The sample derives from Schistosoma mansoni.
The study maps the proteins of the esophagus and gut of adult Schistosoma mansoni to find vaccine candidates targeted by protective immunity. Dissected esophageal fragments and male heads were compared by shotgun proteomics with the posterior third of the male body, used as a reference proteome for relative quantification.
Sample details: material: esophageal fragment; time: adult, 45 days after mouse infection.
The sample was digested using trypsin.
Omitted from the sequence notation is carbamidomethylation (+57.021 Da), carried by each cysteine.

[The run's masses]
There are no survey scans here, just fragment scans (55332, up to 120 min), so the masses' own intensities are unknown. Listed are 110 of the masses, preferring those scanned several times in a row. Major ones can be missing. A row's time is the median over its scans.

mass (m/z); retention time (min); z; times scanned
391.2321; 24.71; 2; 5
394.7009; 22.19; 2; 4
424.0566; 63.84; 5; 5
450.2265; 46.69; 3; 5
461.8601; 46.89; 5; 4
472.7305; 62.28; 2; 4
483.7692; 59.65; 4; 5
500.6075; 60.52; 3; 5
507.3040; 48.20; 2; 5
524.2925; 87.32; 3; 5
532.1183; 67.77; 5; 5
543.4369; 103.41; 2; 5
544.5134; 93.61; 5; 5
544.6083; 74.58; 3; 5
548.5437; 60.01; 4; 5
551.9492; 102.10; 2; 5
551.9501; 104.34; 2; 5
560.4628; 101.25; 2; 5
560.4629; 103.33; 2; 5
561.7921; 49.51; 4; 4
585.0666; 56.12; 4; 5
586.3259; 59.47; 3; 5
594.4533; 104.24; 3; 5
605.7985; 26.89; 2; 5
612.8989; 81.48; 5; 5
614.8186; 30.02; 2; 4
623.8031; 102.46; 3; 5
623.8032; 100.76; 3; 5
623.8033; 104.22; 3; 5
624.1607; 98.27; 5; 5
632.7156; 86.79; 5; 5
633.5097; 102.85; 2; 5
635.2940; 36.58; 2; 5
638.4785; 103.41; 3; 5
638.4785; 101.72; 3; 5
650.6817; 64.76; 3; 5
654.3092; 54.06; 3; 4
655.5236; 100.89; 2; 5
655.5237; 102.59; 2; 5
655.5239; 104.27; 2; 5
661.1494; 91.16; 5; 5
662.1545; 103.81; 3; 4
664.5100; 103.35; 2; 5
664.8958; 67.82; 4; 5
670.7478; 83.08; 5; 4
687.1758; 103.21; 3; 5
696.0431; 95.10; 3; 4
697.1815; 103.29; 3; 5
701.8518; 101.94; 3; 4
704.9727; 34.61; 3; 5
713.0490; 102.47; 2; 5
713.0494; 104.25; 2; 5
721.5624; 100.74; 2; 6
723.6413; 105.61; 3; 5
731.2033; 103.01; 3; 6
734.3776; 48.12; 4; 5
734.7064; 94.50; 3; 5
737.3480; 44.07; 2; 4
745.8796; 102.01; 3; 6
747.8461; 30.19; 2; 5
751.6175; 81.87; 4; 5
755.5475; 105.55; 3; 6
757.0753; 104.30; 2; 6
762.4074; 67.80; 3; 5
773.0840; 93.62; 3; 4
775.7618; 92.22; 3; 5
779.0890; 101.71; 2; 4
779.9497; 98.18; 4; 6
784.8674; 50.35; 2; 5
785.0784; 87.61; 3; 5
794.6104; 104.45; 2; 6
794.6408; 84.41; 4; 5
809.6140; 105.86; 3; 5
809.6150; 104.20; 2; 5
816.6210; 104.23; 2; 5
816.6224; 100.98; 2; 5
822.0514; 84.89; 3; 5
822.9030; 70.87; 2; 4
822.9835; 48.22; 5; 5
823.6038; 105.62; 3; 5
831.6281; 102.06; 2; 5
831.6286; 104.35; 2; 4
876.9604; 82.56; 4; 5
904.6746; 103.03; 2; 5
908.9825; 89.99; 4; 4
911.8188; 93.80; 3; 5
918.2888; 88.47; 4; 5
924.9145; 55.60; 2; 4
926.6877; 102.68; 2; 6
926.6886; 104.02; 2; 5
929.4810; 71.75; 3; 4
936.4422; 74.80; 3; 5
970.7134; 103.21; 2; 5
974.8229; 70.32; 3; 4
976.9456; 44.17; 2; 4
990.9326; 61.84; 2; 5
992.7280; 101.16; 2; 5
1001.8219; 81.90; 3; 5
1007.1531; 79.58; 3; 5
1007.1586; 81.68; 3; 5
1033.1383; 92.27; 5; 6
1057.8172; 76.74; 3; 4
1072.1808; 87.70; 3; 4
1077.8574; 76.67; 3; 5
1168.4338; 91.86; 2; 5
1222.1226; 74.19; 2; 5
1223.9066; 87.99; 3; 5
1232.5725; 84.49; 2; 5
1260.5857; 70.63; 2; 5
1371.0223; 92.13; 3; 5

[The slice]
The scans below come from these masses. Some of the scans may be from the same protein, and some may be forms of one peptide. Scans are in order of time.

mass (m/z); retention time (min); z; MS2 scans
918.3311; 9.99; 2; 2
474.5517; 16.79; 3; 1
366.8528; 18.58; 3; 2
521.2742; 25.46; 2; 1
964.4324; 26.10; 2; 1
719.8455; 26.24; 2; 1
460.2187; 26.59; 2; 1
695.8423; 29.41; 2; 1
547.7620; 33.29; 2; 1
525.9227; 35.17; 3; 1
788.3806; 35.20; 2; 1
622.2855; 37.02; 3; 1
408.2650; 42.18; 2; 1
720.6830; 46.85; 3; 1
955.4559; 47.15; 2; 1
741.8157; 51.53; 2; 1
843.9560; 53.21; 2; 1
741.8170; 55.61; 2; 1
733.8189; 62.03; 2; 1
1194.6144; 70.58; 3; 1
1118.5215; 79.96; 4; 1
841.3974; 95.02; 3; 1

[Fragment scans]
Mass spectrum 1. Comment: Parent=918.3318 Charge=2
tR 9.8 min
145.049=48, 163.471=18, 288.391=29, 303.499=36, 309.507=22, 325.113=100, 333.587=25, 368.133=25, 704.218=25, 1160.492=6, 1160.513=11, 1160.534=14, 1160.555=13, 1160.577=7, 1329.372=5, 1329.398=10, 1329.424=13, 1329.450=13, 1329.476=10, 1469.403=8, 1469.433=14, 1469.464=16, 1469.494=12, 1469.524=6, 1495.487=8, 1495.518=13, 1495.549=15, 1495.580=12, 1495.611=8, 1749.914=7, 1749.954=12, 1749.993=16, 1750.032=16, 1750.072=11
Putative peptide: no confident match

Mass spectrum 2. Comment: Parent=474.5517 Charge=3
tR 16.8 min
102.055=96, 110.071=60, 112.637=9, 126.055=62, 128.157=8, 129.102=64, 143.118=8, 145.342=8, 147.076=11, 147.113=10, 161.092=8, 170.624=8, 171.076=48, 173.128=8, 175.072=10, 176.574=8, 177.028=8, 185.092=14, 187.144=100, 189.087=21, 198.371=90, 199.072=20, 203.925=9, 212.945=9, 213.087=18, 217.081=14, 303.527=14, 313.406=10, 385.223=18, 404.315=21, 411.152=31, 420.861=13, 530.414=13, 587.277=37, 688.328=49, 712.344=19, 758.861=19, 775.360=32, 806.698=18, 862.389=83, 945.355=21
Putative peptide: ESETLSSTSDHTK
Posterior probability: 99%
Source protein: C2H2-type domain-containing protein (A0A3Q0KK93)
Peaks accounted for: [(147.113, "y1"), (385.223, "y3"), (587.277, "y5"), (688.328, "y6"), (775.360, "y7"), (862.389, "y8"), (217.081, "b2"), (129.102, "y1-H2O"), (199.072, "b2-H2O"), (102.055, "a1"), (189.087, "a2"), (110.071, "imm H")]

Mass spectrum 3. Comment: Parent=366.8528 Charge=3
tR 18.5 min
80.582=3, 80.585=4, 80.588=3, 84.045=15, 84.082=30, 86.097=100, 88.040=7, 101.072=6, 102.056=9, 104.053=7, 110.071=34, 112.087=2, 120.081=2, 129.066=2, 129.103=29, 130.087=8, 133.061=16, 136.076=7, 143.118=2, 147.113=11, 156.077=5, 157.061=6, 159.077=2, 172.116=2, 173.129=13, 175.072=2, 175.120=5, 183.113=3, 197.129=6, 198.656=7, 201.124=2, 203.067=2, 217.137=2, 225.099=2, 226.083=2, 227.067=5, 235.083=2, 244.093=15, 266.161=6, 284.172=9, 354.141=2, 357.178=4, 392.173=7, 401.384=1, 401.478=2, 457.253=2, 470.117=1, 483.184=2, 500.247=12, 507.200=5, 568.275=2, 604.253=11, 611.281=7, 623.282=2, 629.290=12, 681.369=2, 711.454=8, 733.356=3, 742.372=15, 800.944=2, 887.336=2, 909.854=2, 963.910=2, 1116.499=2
Putative peptide: IDQLESEHK
Posterior probability: 99%
Source protein: Trichohyalin (A0A5K4FGZ9)
Peaks accounted for: [(147.113, "y1"), (284.172, "y2"), (500.247, "y4"), (629.290, "y5"), (742.372, "y6"), (357.178, "b3"), (129.103, "y1-H2O"), (130.087, "y1-NH3"), (266.161, "y2-H2O"), (611.281, "y5-H2O"), (201.124, "a2"), (244.093, "int DQ"), (354.141, "int SEH"), (483.184, "int ESEH"), (84.045, "imm E-H2O"), (84.082, "imm K-NH3"), (86.097, "imm L/I"), (88.040, "imm D"), (101.072, "imm Q"), (102.056, "imm E"), (110.071, "imm H")]

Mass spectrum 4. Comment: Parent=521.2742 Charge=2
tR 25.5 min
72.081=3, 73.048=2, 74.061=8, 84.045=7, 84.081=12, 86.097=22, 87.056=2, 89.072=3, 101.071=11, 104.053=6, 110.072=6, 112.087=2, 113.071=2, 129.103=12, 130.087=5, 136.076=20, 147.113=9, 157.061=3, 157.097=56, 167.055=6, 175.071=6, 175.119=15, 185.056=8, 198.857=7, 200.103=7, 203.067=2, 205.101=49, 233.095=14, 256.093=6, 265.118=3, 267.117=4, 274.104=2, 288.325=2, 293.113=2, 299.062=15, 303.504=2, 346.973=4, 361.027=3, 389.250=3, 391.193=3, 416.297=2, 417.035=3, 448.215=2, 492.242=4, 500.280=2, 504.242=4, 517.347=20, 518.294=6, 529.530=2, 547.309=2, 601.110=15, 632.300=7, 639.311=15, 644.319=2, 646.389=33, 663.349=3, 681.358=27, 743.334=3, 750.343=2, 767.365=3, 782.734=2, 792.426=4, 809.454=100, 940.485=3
Putative peptide: TMYETLRK
Posterior probability: 99%
Source protein: Tropomyosin-1 (A0A5K4FBW8)
Peaks accounted for: [(147.113, "y1"), (416.297, "y3"), (517.347, "y4"), (646.389, "y5"), (809.454, "y6"), (940.485, "y7"), (233.095, "b2"), (448.215, "b7 2+"), (129.103, "y1-H2O"), (130.087, "y1-NH3"), (792.426, "y6-NH3"), (74.061, "a1"), (205.101, "a2"), (265.118, "int YE-CO"), (293.113, "int YE"), (500.280, "int ETLR"), (84.045, "imm E-H2O"), (84.081, "imm K-NH3"), (86.097, "imm L/I"), (104.053, "imm M"), (112.087, "imm R-NH3"), (136.076, "imm Y")]

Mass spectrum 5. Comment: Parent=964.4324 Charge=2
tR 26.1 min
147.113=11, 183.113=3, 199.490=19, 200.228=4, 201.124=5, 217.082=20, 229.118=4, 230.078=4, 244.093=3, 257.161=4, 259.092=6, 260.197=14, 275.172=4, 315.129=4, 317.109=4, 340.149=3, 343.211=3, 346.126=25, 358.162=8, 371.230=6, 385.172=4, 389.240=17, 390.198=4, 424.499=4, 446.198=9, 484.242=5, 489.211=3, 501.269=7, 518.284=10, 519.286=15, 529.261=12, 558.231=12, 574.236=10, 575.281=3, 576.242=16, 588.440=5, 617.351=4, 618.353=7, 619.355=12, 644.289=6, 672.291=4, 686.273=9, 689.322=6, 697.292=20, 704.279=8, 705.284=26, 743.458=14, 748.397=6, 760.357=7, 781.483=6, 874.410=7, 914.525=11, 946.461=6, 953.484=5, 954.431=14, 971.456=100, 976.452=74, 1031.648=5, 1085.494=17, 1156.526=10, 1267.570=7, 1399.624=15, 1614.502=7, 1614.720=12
Putative peptide: LSDNVDQANPNANNADQK
Posterior probability: 90%
Source protein: Trichohyalin (A0A5K4FGZ9)
Peaks accounted for: [(147.113, "y1"), (275.172, "y2"), (390.198, "y3"), (575.281, "y5"), (689.322, "y6"), (760.357, "y7"), (874.410, "y8"), (971.456, "y9"), (1085.494, "y10"), (1156.526, "y11"), (1399.624, "y13"), (201.124, "b2"), (529.261, "b5"), (644.289, "b6"), (257.161, "y2-H2O"), (672.291, "y6-NH3"), (954.431, "y9-NH3"), (1267.570, "y12-NH3"), (183.113, "b2-H2O"), (501.269, "a5"), (315.129, "int DQA"), (317.109, "int SDN")]

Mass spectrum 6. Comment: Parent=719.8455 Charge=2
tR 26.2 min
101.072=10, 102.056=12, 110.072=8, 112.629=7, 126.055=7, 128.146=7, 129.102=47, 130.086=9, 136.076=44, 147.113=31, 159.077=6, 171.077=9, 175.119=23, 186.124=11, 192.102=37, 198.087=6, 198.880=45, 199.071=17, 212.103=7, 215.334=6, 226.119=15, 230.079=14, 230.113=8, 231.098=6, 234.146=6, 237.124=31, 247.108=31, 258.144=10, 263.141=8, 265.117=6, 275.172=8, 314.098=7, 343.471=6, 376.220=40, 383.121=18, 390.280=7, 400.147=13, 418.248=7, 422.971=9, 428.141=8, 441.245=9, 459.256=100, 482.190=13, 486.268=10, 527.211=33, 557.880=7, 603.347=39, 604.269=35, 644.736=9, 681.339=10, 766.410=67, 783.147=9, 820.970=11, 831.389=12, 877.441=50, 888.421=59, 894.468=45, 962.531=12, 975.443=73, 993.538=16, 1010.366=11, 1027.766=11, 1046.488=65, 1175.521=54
Putative peptide: ESDNVQYVQTQK
Posterior probability: 99%
Source protein: C2H2-type domain-containing protein (A0A3Q0KK93)
Peaks accounted for: [(147.113, "y1"), (275.172, "y2"), (376.220, "y3"), (603.347, "y5"), (766.410, "y6"), (894.468, "y7"), (993.538, "y8"), (129.102, "y1-H2O"), (130.086, "y1-NH3"), (258.144, "y2-NH3"), (486.268, "y4-H2O"), (877.441, "y7-NH3"), (199.071, "b2-H2O"), (314.098, "b3-H2O"), (428.141, "b4-H2O"), (527.211, "b5-H2O"), (102.056, "a1"), (101.072, "imm Q"), (136.076, "imm Y")]

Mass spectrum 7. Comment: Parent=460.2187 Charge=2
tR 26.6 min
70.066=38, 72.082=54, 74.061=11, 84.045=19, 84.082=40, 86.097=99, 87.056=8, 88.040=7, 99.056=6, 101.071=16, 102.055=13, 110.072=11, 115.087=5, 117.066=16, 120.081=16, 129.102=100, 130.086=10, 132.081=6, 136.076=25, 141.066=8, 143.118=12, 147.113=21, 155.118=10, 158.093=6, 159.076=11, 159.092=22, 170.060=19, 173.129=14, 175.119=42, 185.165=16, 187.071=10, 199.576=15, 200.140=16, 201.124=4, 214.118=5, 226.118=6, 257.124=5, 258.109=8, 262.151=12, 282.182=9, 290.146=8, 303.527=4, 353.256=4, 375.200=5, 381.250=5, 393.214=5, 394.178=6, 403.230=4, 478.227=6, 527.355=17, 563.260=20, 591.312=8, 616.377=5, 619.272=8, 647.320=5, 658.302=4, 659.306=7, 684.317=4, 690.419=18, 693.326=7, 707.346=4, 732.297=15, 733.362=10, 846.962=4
Putative peptide: GEAVCLDR
Posterior probability: 99%
Source protein: Mitochondrial import inner membrane translocase subunit (G4V5G1)
Peaks accounted for: [(175.119, "y1"), (290.146, "y2"), (403.230, "y3"), (563.260, "y4"), (733.362, "y6"), (187.071, "b2"), (258.109, "b3"), (158.093, "y1-NH3"), (159.076, "a2"), (72.082, "imm V"), (84.045, "imm E-H2O"), (86.097, "imm L/I"), (88.040, "imm D"), (102.055, "imm E")]

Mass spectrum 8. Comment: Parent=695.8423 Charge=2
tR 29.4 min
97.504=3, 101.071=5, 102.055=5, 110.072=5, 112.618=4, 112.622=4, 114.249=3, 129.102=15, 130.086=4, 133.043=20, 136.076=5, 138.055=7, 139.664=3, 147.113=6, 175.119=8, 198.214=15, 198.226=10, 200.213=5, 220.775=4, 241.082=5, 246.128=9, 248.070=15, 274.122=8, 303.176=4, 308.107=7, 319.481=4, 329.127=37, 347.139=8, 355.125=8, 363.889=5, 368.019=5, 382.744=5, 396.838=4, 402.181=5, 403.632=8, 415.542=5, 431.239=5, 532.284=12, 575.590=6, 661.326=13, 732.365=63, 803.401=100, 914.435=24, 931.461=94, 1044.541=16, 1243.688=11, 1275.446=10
Putative peptide: VSCLQAAETGAQR
Posterior probability: 99%
Source protein: Trichohyalin (A0A5K4FGZ9)
Peaks accounted for: [(175.119, "y1"), (303.176, "y2"), (431.239, "y4"), (532.284, "y5"), (661.326, "y6"), (732.365, "y7"), (803.401, "y8"), (931.461, "y9"), (1044.541, "y10"), (347.139, "b3"), (914.435, "y9-NH3"), (329.127, "b3-H2O"), (246.128, "int CL-CO"), (248.070, "int SC"), (274.122, "int CL"), (402.181, "int CLQ"), (101.071, "imm Q"), (102.055, "imm E"), (133.043, "imm C(cam)")]

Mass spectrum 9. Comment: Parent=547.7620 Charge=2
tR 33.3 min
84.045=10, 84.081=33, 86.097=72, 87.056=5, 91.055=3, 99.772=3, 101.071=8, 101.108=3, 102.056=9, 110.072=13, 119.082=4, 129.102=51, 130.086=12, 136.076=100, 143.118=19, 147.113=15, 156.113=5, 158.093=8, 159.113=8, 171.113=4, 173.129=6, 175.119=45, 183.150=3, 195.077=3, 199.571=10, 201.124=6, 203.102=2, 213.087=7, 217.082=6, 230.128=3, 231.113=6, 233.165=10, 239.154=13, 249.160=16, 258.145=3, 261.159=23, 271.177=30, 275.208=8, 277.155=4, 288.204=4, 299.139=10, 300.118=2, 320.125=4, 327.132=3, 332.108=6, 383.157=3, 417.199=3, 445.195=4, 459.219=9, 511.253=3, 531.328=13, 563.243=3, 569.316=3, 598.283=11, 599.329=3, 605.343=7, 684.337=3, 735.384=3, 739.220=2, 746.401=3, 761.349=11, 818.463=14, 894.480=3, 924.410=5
Putative peptide: GLYYSSYNK
Posterior probability: 99%
Source protein: Cytochrome b (cob, Q9B8X3)
Peaks accounted for: [(147.113, "y1"), (261.159, "y2"), (511.253, "y4"), (598.283, "y5"), (761.349, "y6"), (924.410, "y7"), (171.113, "b2"), (129.102, "y1-H2O"), (130.086, "y1-NH3"), (143.118, "a2"), (84.081, "imm K-NH3"), (86.097, "imm L/I"), (87.056, "imm N"), (101.108, "imm K"), (136.076, "imm Y")]

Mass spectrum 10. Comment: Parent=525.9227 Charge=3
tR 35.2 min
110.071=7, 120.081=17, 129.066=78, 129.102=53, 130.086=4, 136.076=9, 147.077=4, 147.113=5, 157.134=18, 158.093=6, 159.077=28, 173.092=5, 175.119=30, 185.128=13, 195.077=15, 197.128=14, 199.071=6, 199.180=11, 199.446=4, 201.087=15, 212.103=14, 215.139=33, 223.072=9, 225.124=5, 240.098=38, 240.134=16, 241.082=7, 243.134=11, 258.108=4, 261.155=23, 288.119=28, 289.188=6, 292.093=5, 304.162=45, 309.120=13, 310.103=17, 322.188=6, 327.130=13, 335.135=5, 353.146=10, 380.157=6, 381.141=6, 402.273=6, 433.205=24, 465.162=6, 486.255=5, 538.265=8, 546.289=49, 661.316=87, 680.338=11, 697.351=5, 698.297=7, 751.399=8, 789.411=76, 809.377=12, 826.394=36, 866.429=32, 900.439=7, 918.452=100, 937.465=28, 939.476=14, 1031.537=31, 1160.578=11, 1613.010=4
Putative peptide: EQSAEIEKDLEER
Posterior probability: 99%
Source protein: Tropomyosin-1 (A0A5K4FBW8)
Peaks accounted for: [(175.119, "y1"), (304.162, "y2"), (433.205, "y3"), (546.289, "y4"), (661.316, "y5"), (789.411, "y6"), (918.452, "y7"), (1031.537, "y8"), (1160.578, "y9"), (258.108, "b2"), (158.093, "y1-NH3"), (900.439, "y7-H2O"), (240.098, "b2-H2O"), (241.082, "b2-NH3"), (327.130, "b3-H2O"), (159.077, "int SA"), (173.092, "int AE-CO"), (201.087, "int AE"), (215.139, "int EI-CO"), (225.124, "int EI-H2O"), (243.134, "int EI"), (288.119, "int SAE"), (486.255, "int IEKD")]
Likely interfering peptide: IADGYELAAK/2 at m/z 525.78, with y1 147.113, b2 185.128, y3 289.188, y4 402.273, y7 751.399, y8 866.429, y9 937.465

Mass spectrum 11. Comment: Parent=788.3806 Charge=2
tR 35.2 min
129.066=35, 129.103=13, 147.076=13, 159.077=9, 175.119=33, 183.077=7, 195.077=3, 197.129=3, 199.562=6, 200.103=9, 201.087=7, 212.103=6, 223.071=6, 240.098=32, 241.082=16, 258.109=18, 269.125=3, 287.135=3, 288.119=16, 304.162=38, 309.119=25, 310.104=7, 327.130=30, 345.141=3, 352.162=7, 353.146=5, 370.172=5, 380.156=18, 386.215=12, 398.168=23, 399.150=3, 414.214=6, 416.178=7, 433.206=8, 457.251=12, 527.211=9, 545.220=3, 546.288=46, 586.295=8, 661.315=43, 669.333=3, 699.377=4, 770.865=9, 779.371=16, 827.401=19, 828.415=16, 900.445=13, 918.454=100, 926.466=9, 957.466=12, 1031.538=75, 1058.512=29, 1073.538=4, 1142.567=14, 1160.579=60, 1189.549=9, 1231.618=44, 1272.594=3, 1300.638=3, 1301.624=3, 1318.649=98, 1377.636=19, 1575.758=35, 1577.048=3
Same neutral mass as scan 10, at another charge and at about the same time. The peaks in common include that scan's y1, y2, y3, y4, y5, y7, y8 and y9.
Putative peptide: EQSAEIEKDLEER
Posterior probability: 99%
Source protein: Tropomyosin-1 (A0A5K4FBW8)
Peaks accounted for: [(175.119, "y1"), (304.162, "y2"), (433.206, "y3"), (546.288, "y4"), (661.315, "y5"), (918.454, "y7"), (1031.538, "y8"), (1160.579, "y9"), (1231.618, "y10"), (1318.649, "y11"), (258.109, "b2"), (345.141, "b3"), (416.178, "b4"), (545.220, "b5"), (1272.594, "b11"), (287.135, "y2-NH3"), (900.445, "y7-H2O"), (1142.567, "y9-H2O"), (1300.638, "y11-H2O"), (1301.624, "y11-NH3"), (240.098, "b2-H2O"), (241.082, "b2-NH3"), (327.130, "b3-H2O"), (398.168, "b4-H2O"), (399.150, "b4-NH3"), (527.211, "b5-H2O"), (779.371, "precursor-H2O 2+"), (1575.758, "precursor"), (159.077, "int SA"), (183.077, "int AE-H2O"), (201.087, "int AE"), (288.119, "int SAE")]

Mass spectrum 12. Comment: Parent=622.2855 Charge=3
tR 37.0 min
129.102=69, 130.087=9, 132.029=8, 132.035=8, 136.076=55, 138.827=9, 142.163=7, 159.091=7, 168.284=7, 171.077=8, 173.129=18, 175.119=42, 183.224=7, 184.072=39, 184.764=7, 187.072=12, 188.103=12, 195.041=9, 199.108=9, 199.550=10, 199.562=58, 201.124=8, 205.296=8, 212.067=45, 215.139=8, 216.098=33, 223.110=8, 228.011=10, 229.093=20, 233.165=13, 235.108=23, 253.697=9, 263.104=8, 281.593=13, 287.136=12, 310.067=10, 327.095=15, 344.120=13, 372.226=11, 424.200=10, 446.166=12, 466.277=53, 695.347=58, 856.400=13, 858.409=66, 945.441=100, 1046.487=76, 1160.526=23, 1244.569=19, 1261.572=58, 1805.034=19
Putative peptide: NNDFITNTSYNDKYR
Posterior probability: 99%
Source protein: Trichohyalin (A0A5K4FGZ9)
Peaks accounted for: [(175.119, "y1"), (466.277, "y3"), (695.347, "y5"), (858.409, "y6"), (945.441, "y7"), (1046.487, "y8"), (1160.526, "y9"), (1261.572, "y10"), (229.093, "b2"), (344.120, "b3"), (212.067, "b2-NH3"), (327.095, "b3-NH3"), (188.103, "int TN-CO"), (215.139, "int IT"), (216.098, "int TN"), (235.108, "int DF-CO"), (263.104, "int DF"), (136.076, "imm Y")]

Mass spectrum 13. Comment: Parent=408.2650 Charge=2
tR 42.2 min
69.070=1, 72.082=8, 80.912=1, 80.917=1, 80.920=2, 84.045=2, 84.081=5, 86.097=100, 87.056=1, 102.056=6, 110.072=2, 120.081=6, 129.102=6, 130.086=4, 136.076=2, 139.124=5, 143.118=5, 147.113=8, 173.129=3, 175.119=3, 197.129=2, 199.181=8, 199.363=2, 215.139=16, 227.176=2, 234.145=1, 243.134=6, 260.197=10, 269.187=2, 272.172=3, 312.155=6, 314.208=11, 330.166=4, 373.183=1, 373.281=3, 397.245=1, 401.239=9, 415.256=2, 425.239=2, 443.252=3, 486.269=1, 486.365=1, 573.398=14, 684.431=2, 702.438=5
Putative peptide: LESLIIK
Posterior probability: 90%
Source protein: Putative 4.1 G protein (G4VFT3)
Peaks accounted for: [(147.113, "y1"), (260.197, "y2"), (373.281, "y3"), (486.365, "y4"), (573.398, "y5"), (702.438, "y6"), (243.134, "b2"), (330.166, "b3"), (443.252, "b4"), (129.102, "y1-H2O"), (130.086, "y1-NH3"), (684.431, "y6-H2O"), (312.155, "b3-H2O"), (425.239, "b4-H2O"), (215.139, "a2"), (415.256, "a4"), (199.181, "int LI-CO"), (227.176, "int LI"), (314.208, "int SLI"), (84.045, "imm E-H2O"), (84.081, "imm K-NH3"), (86.097, "imm L/I"), (102.056, "imm E")]

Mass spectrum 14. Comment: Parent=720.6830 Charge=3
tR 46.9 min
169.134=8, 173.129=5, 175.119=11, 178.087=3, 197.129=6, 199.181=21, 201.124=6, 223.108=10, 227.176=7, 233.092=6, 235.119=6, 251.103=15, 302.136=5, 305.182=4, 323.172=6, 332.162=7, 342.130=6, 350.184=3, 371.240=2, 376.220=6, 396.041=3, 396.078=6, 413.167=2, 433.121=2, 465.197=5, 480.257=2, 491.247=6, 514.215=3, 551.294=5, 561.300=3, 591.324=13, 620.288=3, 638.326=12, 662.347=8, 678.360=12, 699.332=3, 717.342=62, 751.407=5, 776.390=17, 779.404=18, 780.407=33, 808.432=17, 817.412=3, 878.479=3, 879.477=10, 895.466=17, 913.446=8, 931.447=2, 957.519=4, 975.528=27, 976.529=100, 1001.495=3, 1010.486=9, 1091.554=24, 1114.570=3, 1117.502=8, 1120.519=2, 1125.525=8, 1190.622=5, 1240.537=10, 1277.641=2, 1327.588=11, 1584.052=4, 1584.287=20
Putative peptide: LLEDEKMEEINVPEDATGK
Posterior probability: 90%
Source protein: Putative 4.1 G protein (G4VFT3)
Peaks accounted for: [(305.182, "y3"), (376.220, "y4"), (491.247, "y5"), (620.288, "y6"), (717.342, "y7"), (227.176, "b2"), (1117.502, "b9"), (302.136, "y6-NH3 2+"), (699.332, "y7-H2O"), (199.181, "a2"), (342.130, "int PED"), (413.167, "int PEDA"), (514.215, "int PEDAT")]

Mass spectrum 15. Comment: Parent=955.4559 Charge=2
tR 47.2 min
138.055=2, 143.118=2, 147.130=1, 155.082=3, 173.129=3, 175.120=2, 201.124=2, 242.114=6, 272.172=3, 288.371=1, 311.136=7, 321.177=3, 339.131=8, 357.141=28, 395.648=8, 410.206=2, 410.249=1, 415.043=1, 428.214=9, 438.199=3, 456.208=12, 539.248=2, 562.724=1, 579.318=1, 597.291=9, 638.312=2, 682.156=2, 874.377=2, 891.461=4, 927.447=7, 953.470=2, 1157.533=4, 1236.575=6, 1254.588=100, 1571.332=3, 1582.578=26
Putative peptide: SLPGSDVPTESSGVFESSK
Posterior probability: 90%
Source protein: C2H2-type domain-containing protein (A0A3Q0KK93)
Peaks accounted for: [(321.177, "y3"), (597.291, "y5"), (927.447, "y9"), (1254.588, "y12"), (201.124, "b2"), (1157.533, "b12"), (1236.575, "y12-H2O"), (539.248, "b6-H2O"), (638.312, "b7-H2O"), (173.129, "a2"), (155.082, "int PG"), (242.114, "int PGS"), (357.141, "int PGSD"), (456.208, "int PGSDV")]

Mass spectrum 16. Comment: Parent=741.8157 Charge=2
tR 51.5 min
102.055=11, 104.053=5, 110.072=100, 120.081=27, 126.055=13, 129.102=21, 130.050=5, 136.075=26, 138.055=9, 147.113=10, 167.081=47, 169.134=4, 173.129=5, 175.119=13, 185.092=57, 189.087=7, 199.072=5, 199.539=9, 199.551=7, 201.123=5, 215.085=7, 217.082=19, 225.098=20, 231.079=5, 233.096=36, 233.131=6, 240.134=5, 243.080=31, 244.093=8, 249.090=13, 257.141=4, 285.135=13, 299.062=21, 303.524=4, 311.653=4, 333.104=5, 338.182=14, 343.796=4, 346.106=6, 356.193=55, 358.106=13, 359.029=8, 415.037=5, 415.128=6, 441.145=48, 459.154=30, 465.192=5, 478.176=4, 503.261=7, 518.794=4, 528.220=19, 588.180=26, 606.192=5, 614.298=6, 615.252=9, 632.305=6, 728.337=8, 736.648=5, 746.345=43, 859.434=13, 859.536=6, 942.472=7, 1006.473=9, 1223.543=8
Putative peptide: EMDTM[+15.9949]INEFHSI
Posterior probability: 99%
Source protein: Tropomyosin-1 (A0A5K4FBW8)
Peaks accounted for: [(356.193, "y3"), (503.261, "y4"), (632.305, "y5"), (746.345, "y6"), (859.434, "y7"), (1006.473, "y8"), (201.123, "y2-H2O"), (338.182, "y3-H2O"), (614.298, "y5-H2O"), (728.337, "y6-H2O"), (942.472, "y8-CH4SO"), (243.080, "b2-H2O"), (358.106, "b3-H2O"), (459.154, "b4-H2O"), (606.192, "b5-H2O"), (102.055, "a1"), (233.096, "a2"), (189.087, "int DT-CO"), (199.072, "int DT-H2O"), (217.082, "int DT"), (225.098, "int HS"), (231.079, "int TM[+15.9949]-H2O"), (244.093, "int NE"), (249.090, "int TM[+15.9949]"), (257.141, "int FH-CO"), (285.135, "int FH"), (528.220, "int NEFH"), (104.053, "imm M"), (110.072, "imm H"), (120.081, "imm F")]

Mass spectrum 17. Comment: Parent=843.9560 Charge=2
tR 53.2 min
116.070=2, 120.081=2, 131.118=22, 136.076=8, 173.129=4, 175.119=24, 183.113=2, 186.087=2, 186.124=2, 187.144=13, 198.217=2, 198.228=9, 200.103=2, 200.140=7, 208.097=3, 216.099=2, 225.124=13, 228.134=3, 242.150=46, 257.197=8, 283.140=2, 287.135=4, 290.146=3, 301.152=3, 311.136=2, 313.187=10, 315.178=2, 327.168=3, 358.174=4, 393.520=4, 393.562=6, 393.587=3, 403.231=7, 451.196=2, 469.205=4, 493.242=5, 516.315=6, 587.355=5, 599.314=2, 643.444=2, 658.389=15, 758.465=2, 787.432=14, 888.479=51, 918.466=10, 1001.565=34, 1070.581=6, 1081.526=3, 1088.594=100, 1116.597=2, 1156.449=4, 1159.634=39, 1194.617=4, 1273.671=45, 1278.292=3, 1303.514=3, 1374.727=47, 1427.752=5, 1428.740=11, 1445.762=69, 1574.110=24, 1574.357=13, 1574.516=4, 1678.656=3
Putative peptide: LQATNASLTEAALLDR
Posterior probability: 99%
Source protein: Trichohyalin (A0A5K4FGZ9)
Peaks accounted for: [(175.119, "y1"), (290.146, "y2"), (403.231, "y3"), (516.315, "y4"), (587.355, "y5"), (658.389, "y6"), (787.432, "y7"), (888.479, "y8"), (1001.565, "y9"), (1088.594, "y10"), (1159.634, "y11"), (1273.671, "y12"), (1374.727, "y13"), (1445.762, "y14"), (242.150, "b2"), (313.187, "b3"), (599.314, "b6"), (1070.581, "y10-H2O"), (1427.752, "y14-H2O"), (1428.740, "y14-NH3"), (225.124, "b2-NH3"), (186.087, "int NA"), (200.103, "int QA"), (216.099, "int TN"), (283.140, "int QAT-H2O"), (287.135, "int ATN"), (301.152, "int QAT"), (358.174, "int ATNA")]

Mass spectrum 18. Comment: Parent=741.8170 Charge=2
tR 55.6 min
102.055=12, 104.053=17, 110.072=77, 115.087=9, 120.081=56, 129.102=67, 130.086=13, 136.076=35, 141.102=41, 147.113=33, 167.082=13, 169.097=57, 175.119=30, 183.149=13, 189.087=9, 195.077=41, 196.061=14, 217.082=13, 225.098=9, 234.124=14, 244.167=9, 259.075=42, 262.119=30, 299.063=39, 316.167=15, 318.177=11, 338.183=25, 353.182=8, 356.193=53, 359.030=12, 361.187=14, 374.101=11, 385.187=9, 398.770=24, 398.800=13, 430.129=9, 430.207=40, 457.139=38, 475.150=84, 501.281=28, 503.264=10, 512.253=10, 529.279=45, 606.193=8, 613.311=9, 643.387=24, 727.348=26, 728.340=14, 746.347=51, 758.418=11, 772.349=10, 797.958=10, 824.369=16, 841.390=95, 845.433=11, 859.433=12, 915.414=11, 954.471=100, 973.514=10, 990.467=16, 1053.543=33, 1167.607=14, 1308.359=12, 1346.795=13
The same precursor as scan 16, but 4 min later. A modification may sit on another residue here, which would move the fragments between the two sites. Recurring here: scan 16's y3, y4, y6 and y7.
Putative peptide: EM[+15.9949]DTMINEFHSI
Posterior probability: 90%
Source protein: Tropomyosin-1 (A0A5K4FBW8)
Peaks accounted for: [(356.193, "y3"), (503.264, "y4"), (746.347, "y6"), (859.433, "y7"), (990.467, "y8"), (338.183, "y3-H2O"), (728.340, "y6-H2O"), (259.075, "b2-H2O"), (374.101, "b3-H2O"), (475.150, "b4-H2O"), (606.193, "b5-H2O"), (102.055, "a1"), (104.053, "imm M"), (110.072, "imm H"), (120.081, "imm F")]

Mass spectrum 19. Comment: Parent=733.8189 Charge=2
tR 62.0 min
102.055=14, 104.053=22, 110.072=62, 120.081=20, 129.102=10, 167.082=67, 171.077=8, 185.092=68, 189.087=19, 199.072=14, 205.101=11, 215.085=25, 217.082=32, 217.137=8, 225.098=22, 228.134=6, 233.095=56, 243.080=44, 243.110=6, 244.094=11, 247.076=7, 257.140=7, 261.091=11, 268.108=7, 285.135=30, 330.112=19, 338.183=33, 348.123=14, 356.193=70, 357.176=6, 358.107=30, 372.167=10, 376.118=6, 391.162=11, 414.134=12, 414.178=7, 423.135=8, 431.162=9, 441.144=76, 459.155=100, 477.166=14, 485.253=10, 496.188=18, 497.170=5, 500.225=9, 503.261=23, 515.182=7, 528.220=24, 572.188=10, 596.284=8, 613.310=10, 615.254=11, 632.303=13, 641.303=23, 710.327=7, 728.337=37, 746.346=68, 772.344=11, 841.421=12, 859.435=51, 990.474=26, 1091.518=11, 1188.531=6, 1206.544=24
Compared with scan 16, this peptide measures about 15.99 Da lighter. Recurring here: that scan's y3, y4, y5, y6 and y7. Moved by the same mass: that scan's y8 to 990.474.
Putative peptide: EMDTMINEFHSI
Posterior probability: 99%
Source protein: Tropomyosin-1 (A0A5K4FBW8)
Peaks accounted for: [(356.193, "y3"), (503.261, "y4"), (632.303, "y5"), (746.346, "y6"), (859.435, "y7"), (990.474, "y8"), (1091.518, "y9"), (1206.544, "y10"), (261.091, "b2"), (376.118, "b3"), (477.166, "b4"), (338.183, "y3-H2O"), (485.253, "y4-H2O"), (728.337, "y6-H2O"), (841.421, "y7-H2O"), (1188.531, "y10-H2O"), (243.080, "b2-H2O"), (358.107, "b3-H2O"), (459.155, "b4-H2O"), (102.055, "a1"), (233.095, "a2"), (348.123, "a3"), (189.087, "int DT-CO"), (199.072, "int DT-H2O"), (217.082, "int DT"), (225.098, "int HS"), (228.134, "int IN"), (244.094, "int NE"), (247.076, "int MD"), (257.140, "int FH-CO"), (285.135, "int FH"), (357.176, "int INE"), (372.167, "int FHS"), (391.162, "int NEF"), (414.178, "int EFH"), (528.220, "int NEFH"), (104.053, "imm M"), (110.072, "imm H"), (120.081, "imm F")]

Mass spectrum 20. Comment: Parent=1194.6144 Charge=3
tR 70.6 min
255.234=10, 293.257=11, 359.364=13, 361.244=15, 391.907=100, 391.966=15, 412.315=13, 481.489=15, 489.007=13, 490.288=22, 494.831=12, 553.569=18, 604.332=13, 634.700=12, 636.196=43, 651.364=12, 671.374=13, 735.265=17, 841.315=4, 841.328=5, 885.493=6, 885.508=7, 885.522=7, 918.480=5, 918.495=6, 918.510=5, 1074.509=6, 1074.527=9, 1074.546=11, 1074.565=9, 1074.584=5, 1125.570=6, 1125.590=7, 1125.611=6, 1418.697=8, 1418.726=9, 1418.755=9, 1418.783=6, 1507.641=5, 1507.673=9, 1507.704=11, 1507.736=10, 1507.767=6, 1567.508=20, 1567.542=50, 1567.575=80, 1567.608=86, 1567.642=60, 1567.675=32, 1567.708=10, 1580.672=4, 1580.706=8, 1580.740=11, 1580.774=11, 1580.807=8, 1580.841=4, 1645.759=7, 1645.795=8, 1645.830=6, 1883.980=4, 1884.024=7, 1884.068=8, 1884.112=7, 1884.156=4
Putative peptide: LSNLKDTLNSGGQLLTSEQYETLNNELNETLK with an M+2 precursor
Posterior probability: 60%
Source protein: Trichohyalin (A0A5K4FGZ9), if the peptide is right
Peaks accounted for: [(361.244, "y3"), (490.288, "y4"), (604.332, "y5"), (1074.546, "y9"), (1580.774, "y13"), (671.374, "b6"), (885.508, "b8"), (1125.590, "b11-H2O")]

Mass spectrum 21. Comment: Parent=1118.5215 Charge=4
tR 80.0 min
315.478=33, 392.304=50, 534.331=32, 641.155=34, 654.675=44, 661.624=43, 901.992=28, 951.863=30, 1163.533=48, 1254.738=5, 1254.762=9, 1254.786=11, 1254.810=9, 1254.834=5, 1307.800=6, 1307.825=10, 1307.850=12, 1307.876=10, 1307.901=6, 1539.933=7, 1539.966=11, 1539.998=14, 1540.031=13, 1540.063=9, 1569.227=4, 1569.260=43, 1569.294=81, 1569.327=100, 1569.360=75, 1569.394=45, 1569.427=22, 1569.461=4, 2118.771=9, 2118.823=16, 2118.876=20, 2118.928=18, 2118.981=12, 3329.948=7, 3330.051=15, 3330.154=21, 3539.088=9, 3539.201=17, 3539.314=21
Putative peptide: none found

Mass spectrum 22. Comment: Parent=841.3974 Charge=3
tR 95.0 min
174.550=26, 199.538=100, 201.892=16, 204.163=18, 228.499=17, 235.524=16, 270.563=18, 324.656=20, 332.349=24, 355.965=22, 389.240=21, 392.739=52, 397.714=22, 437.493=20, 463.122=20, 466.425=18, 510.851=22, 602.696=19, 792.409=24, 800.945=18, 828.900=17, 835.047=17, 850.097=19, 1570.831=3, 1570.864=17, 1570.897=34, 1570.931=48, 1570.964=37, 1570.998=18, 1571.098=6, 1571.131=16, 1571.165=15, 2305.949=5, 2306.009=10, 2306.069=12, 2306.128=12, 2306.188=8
Putative peptide: unassigned

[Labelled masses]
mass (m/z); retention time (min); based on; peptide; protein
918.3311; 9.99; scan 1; not assigned; -
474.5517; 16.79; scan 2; ESETLSSTSDHTK; C2H2-type domain-containing protein (A0A3Q0KK93)
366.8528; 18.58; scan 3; IDQLESEHK; Trichohyalin (A0A5K4FGZ9)
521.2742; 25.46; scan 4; TMYETLRK; Tropomyosin-1 (A0A5K4FBW8)
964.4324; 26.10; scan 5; LSDNVDQANPNANNADQK; Trichohyalin (A0A5K4FGZ9)
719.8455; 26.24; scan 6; ESDNVQYVQTQK; C2H2-type domain-containing protein (A0A3Q0KK93)
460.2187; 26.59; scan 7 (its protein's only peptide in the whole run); GEAVCLDR; Mitochondrial import inner membrane translocase subunit (G4V5G1) (rests on one peptide)
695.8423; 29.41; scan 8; VSCLQAAETGAQR; Trichohyalin (A0A5K4FGZ9)
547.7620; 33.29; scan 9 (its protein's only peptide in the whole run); GLYYSSYNK; cob (rests on one peptide)
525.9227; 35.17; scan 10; EQSAEIEKDLEER; Tropomyosin-1 (A0A5K4FBW8)
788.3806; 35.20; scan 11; EQSAEIEKDLEER; Tropomyosin-1 (A0A5K4FBW8)
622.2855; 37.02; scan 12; NNDFITNTSYNDKYR; Trichohyalin (A0A5K4FGZ9)
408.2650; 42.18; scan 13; LESLIIK; Putative 4.1 G protein (G4VFT3)
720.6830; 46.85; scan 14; LLEDEKMEEINVPEDATGK; Putative 4.1 G protein (G4VFT3)
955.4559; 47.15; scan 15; SLPGSDVPTESSGVFESSK; C2H2-type domain-containing protein (A0A3Q0KK93)
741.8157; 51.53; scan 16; EMDTM[+15.9949]INEFHSI; Tropomyosin-1 (A0A5K4FBW8)
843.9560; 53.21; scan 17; LQATNASLTEAALLDR; Trichohyalin (A0A5K4FGZ9)
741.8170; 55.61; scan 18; EM[+15.9949]DTMINEFHSI; Tropomyosin-1 (A0A5K4FBW8)
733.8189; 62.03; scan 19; EMDTMINEFHSI; Tropomyosin-1 (A0A5K4FBW8)
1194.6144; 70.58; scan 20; LSNLKDTLNSGGQLLTSEQYETLNNELNETLK with an M+2 precursor (uncertain); Trichohyalin (A0A5K4FGZ9), if the peptide is right
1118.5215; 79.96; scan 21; not assigned; -
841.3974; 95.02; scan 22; not assigned; -

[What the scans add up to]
- Scans 2, 6 and 15: 3 peptides of C2H2-type domain-containing protein (A0A3Q0KK93). These scans cover residues 106-124, 175-187 and 505-516 of its 637 residues.
- Scans 3, 5, 8, 12 and 17: 5 peptides of Trichohyalin (A0A5K4FGZ9). These scans cover residues 562-579, 768-783, 793-801, 807-819 and 861-875 of its 1144 residues. Scan 20 may belong here too.
- Scans 4, 10, 11, 16, 18 and 19: 3 peptides of Tropomyosin-1 (A0A5K4FBW8). These scans cover residues 176-188 and 229-248 of its 248 residues.
- Scans 13 and 14: 2 peptides of Putative 4.1 G protein (G4VFT3). These scans cover residues 12-30 and 175-181 of its 680 residues.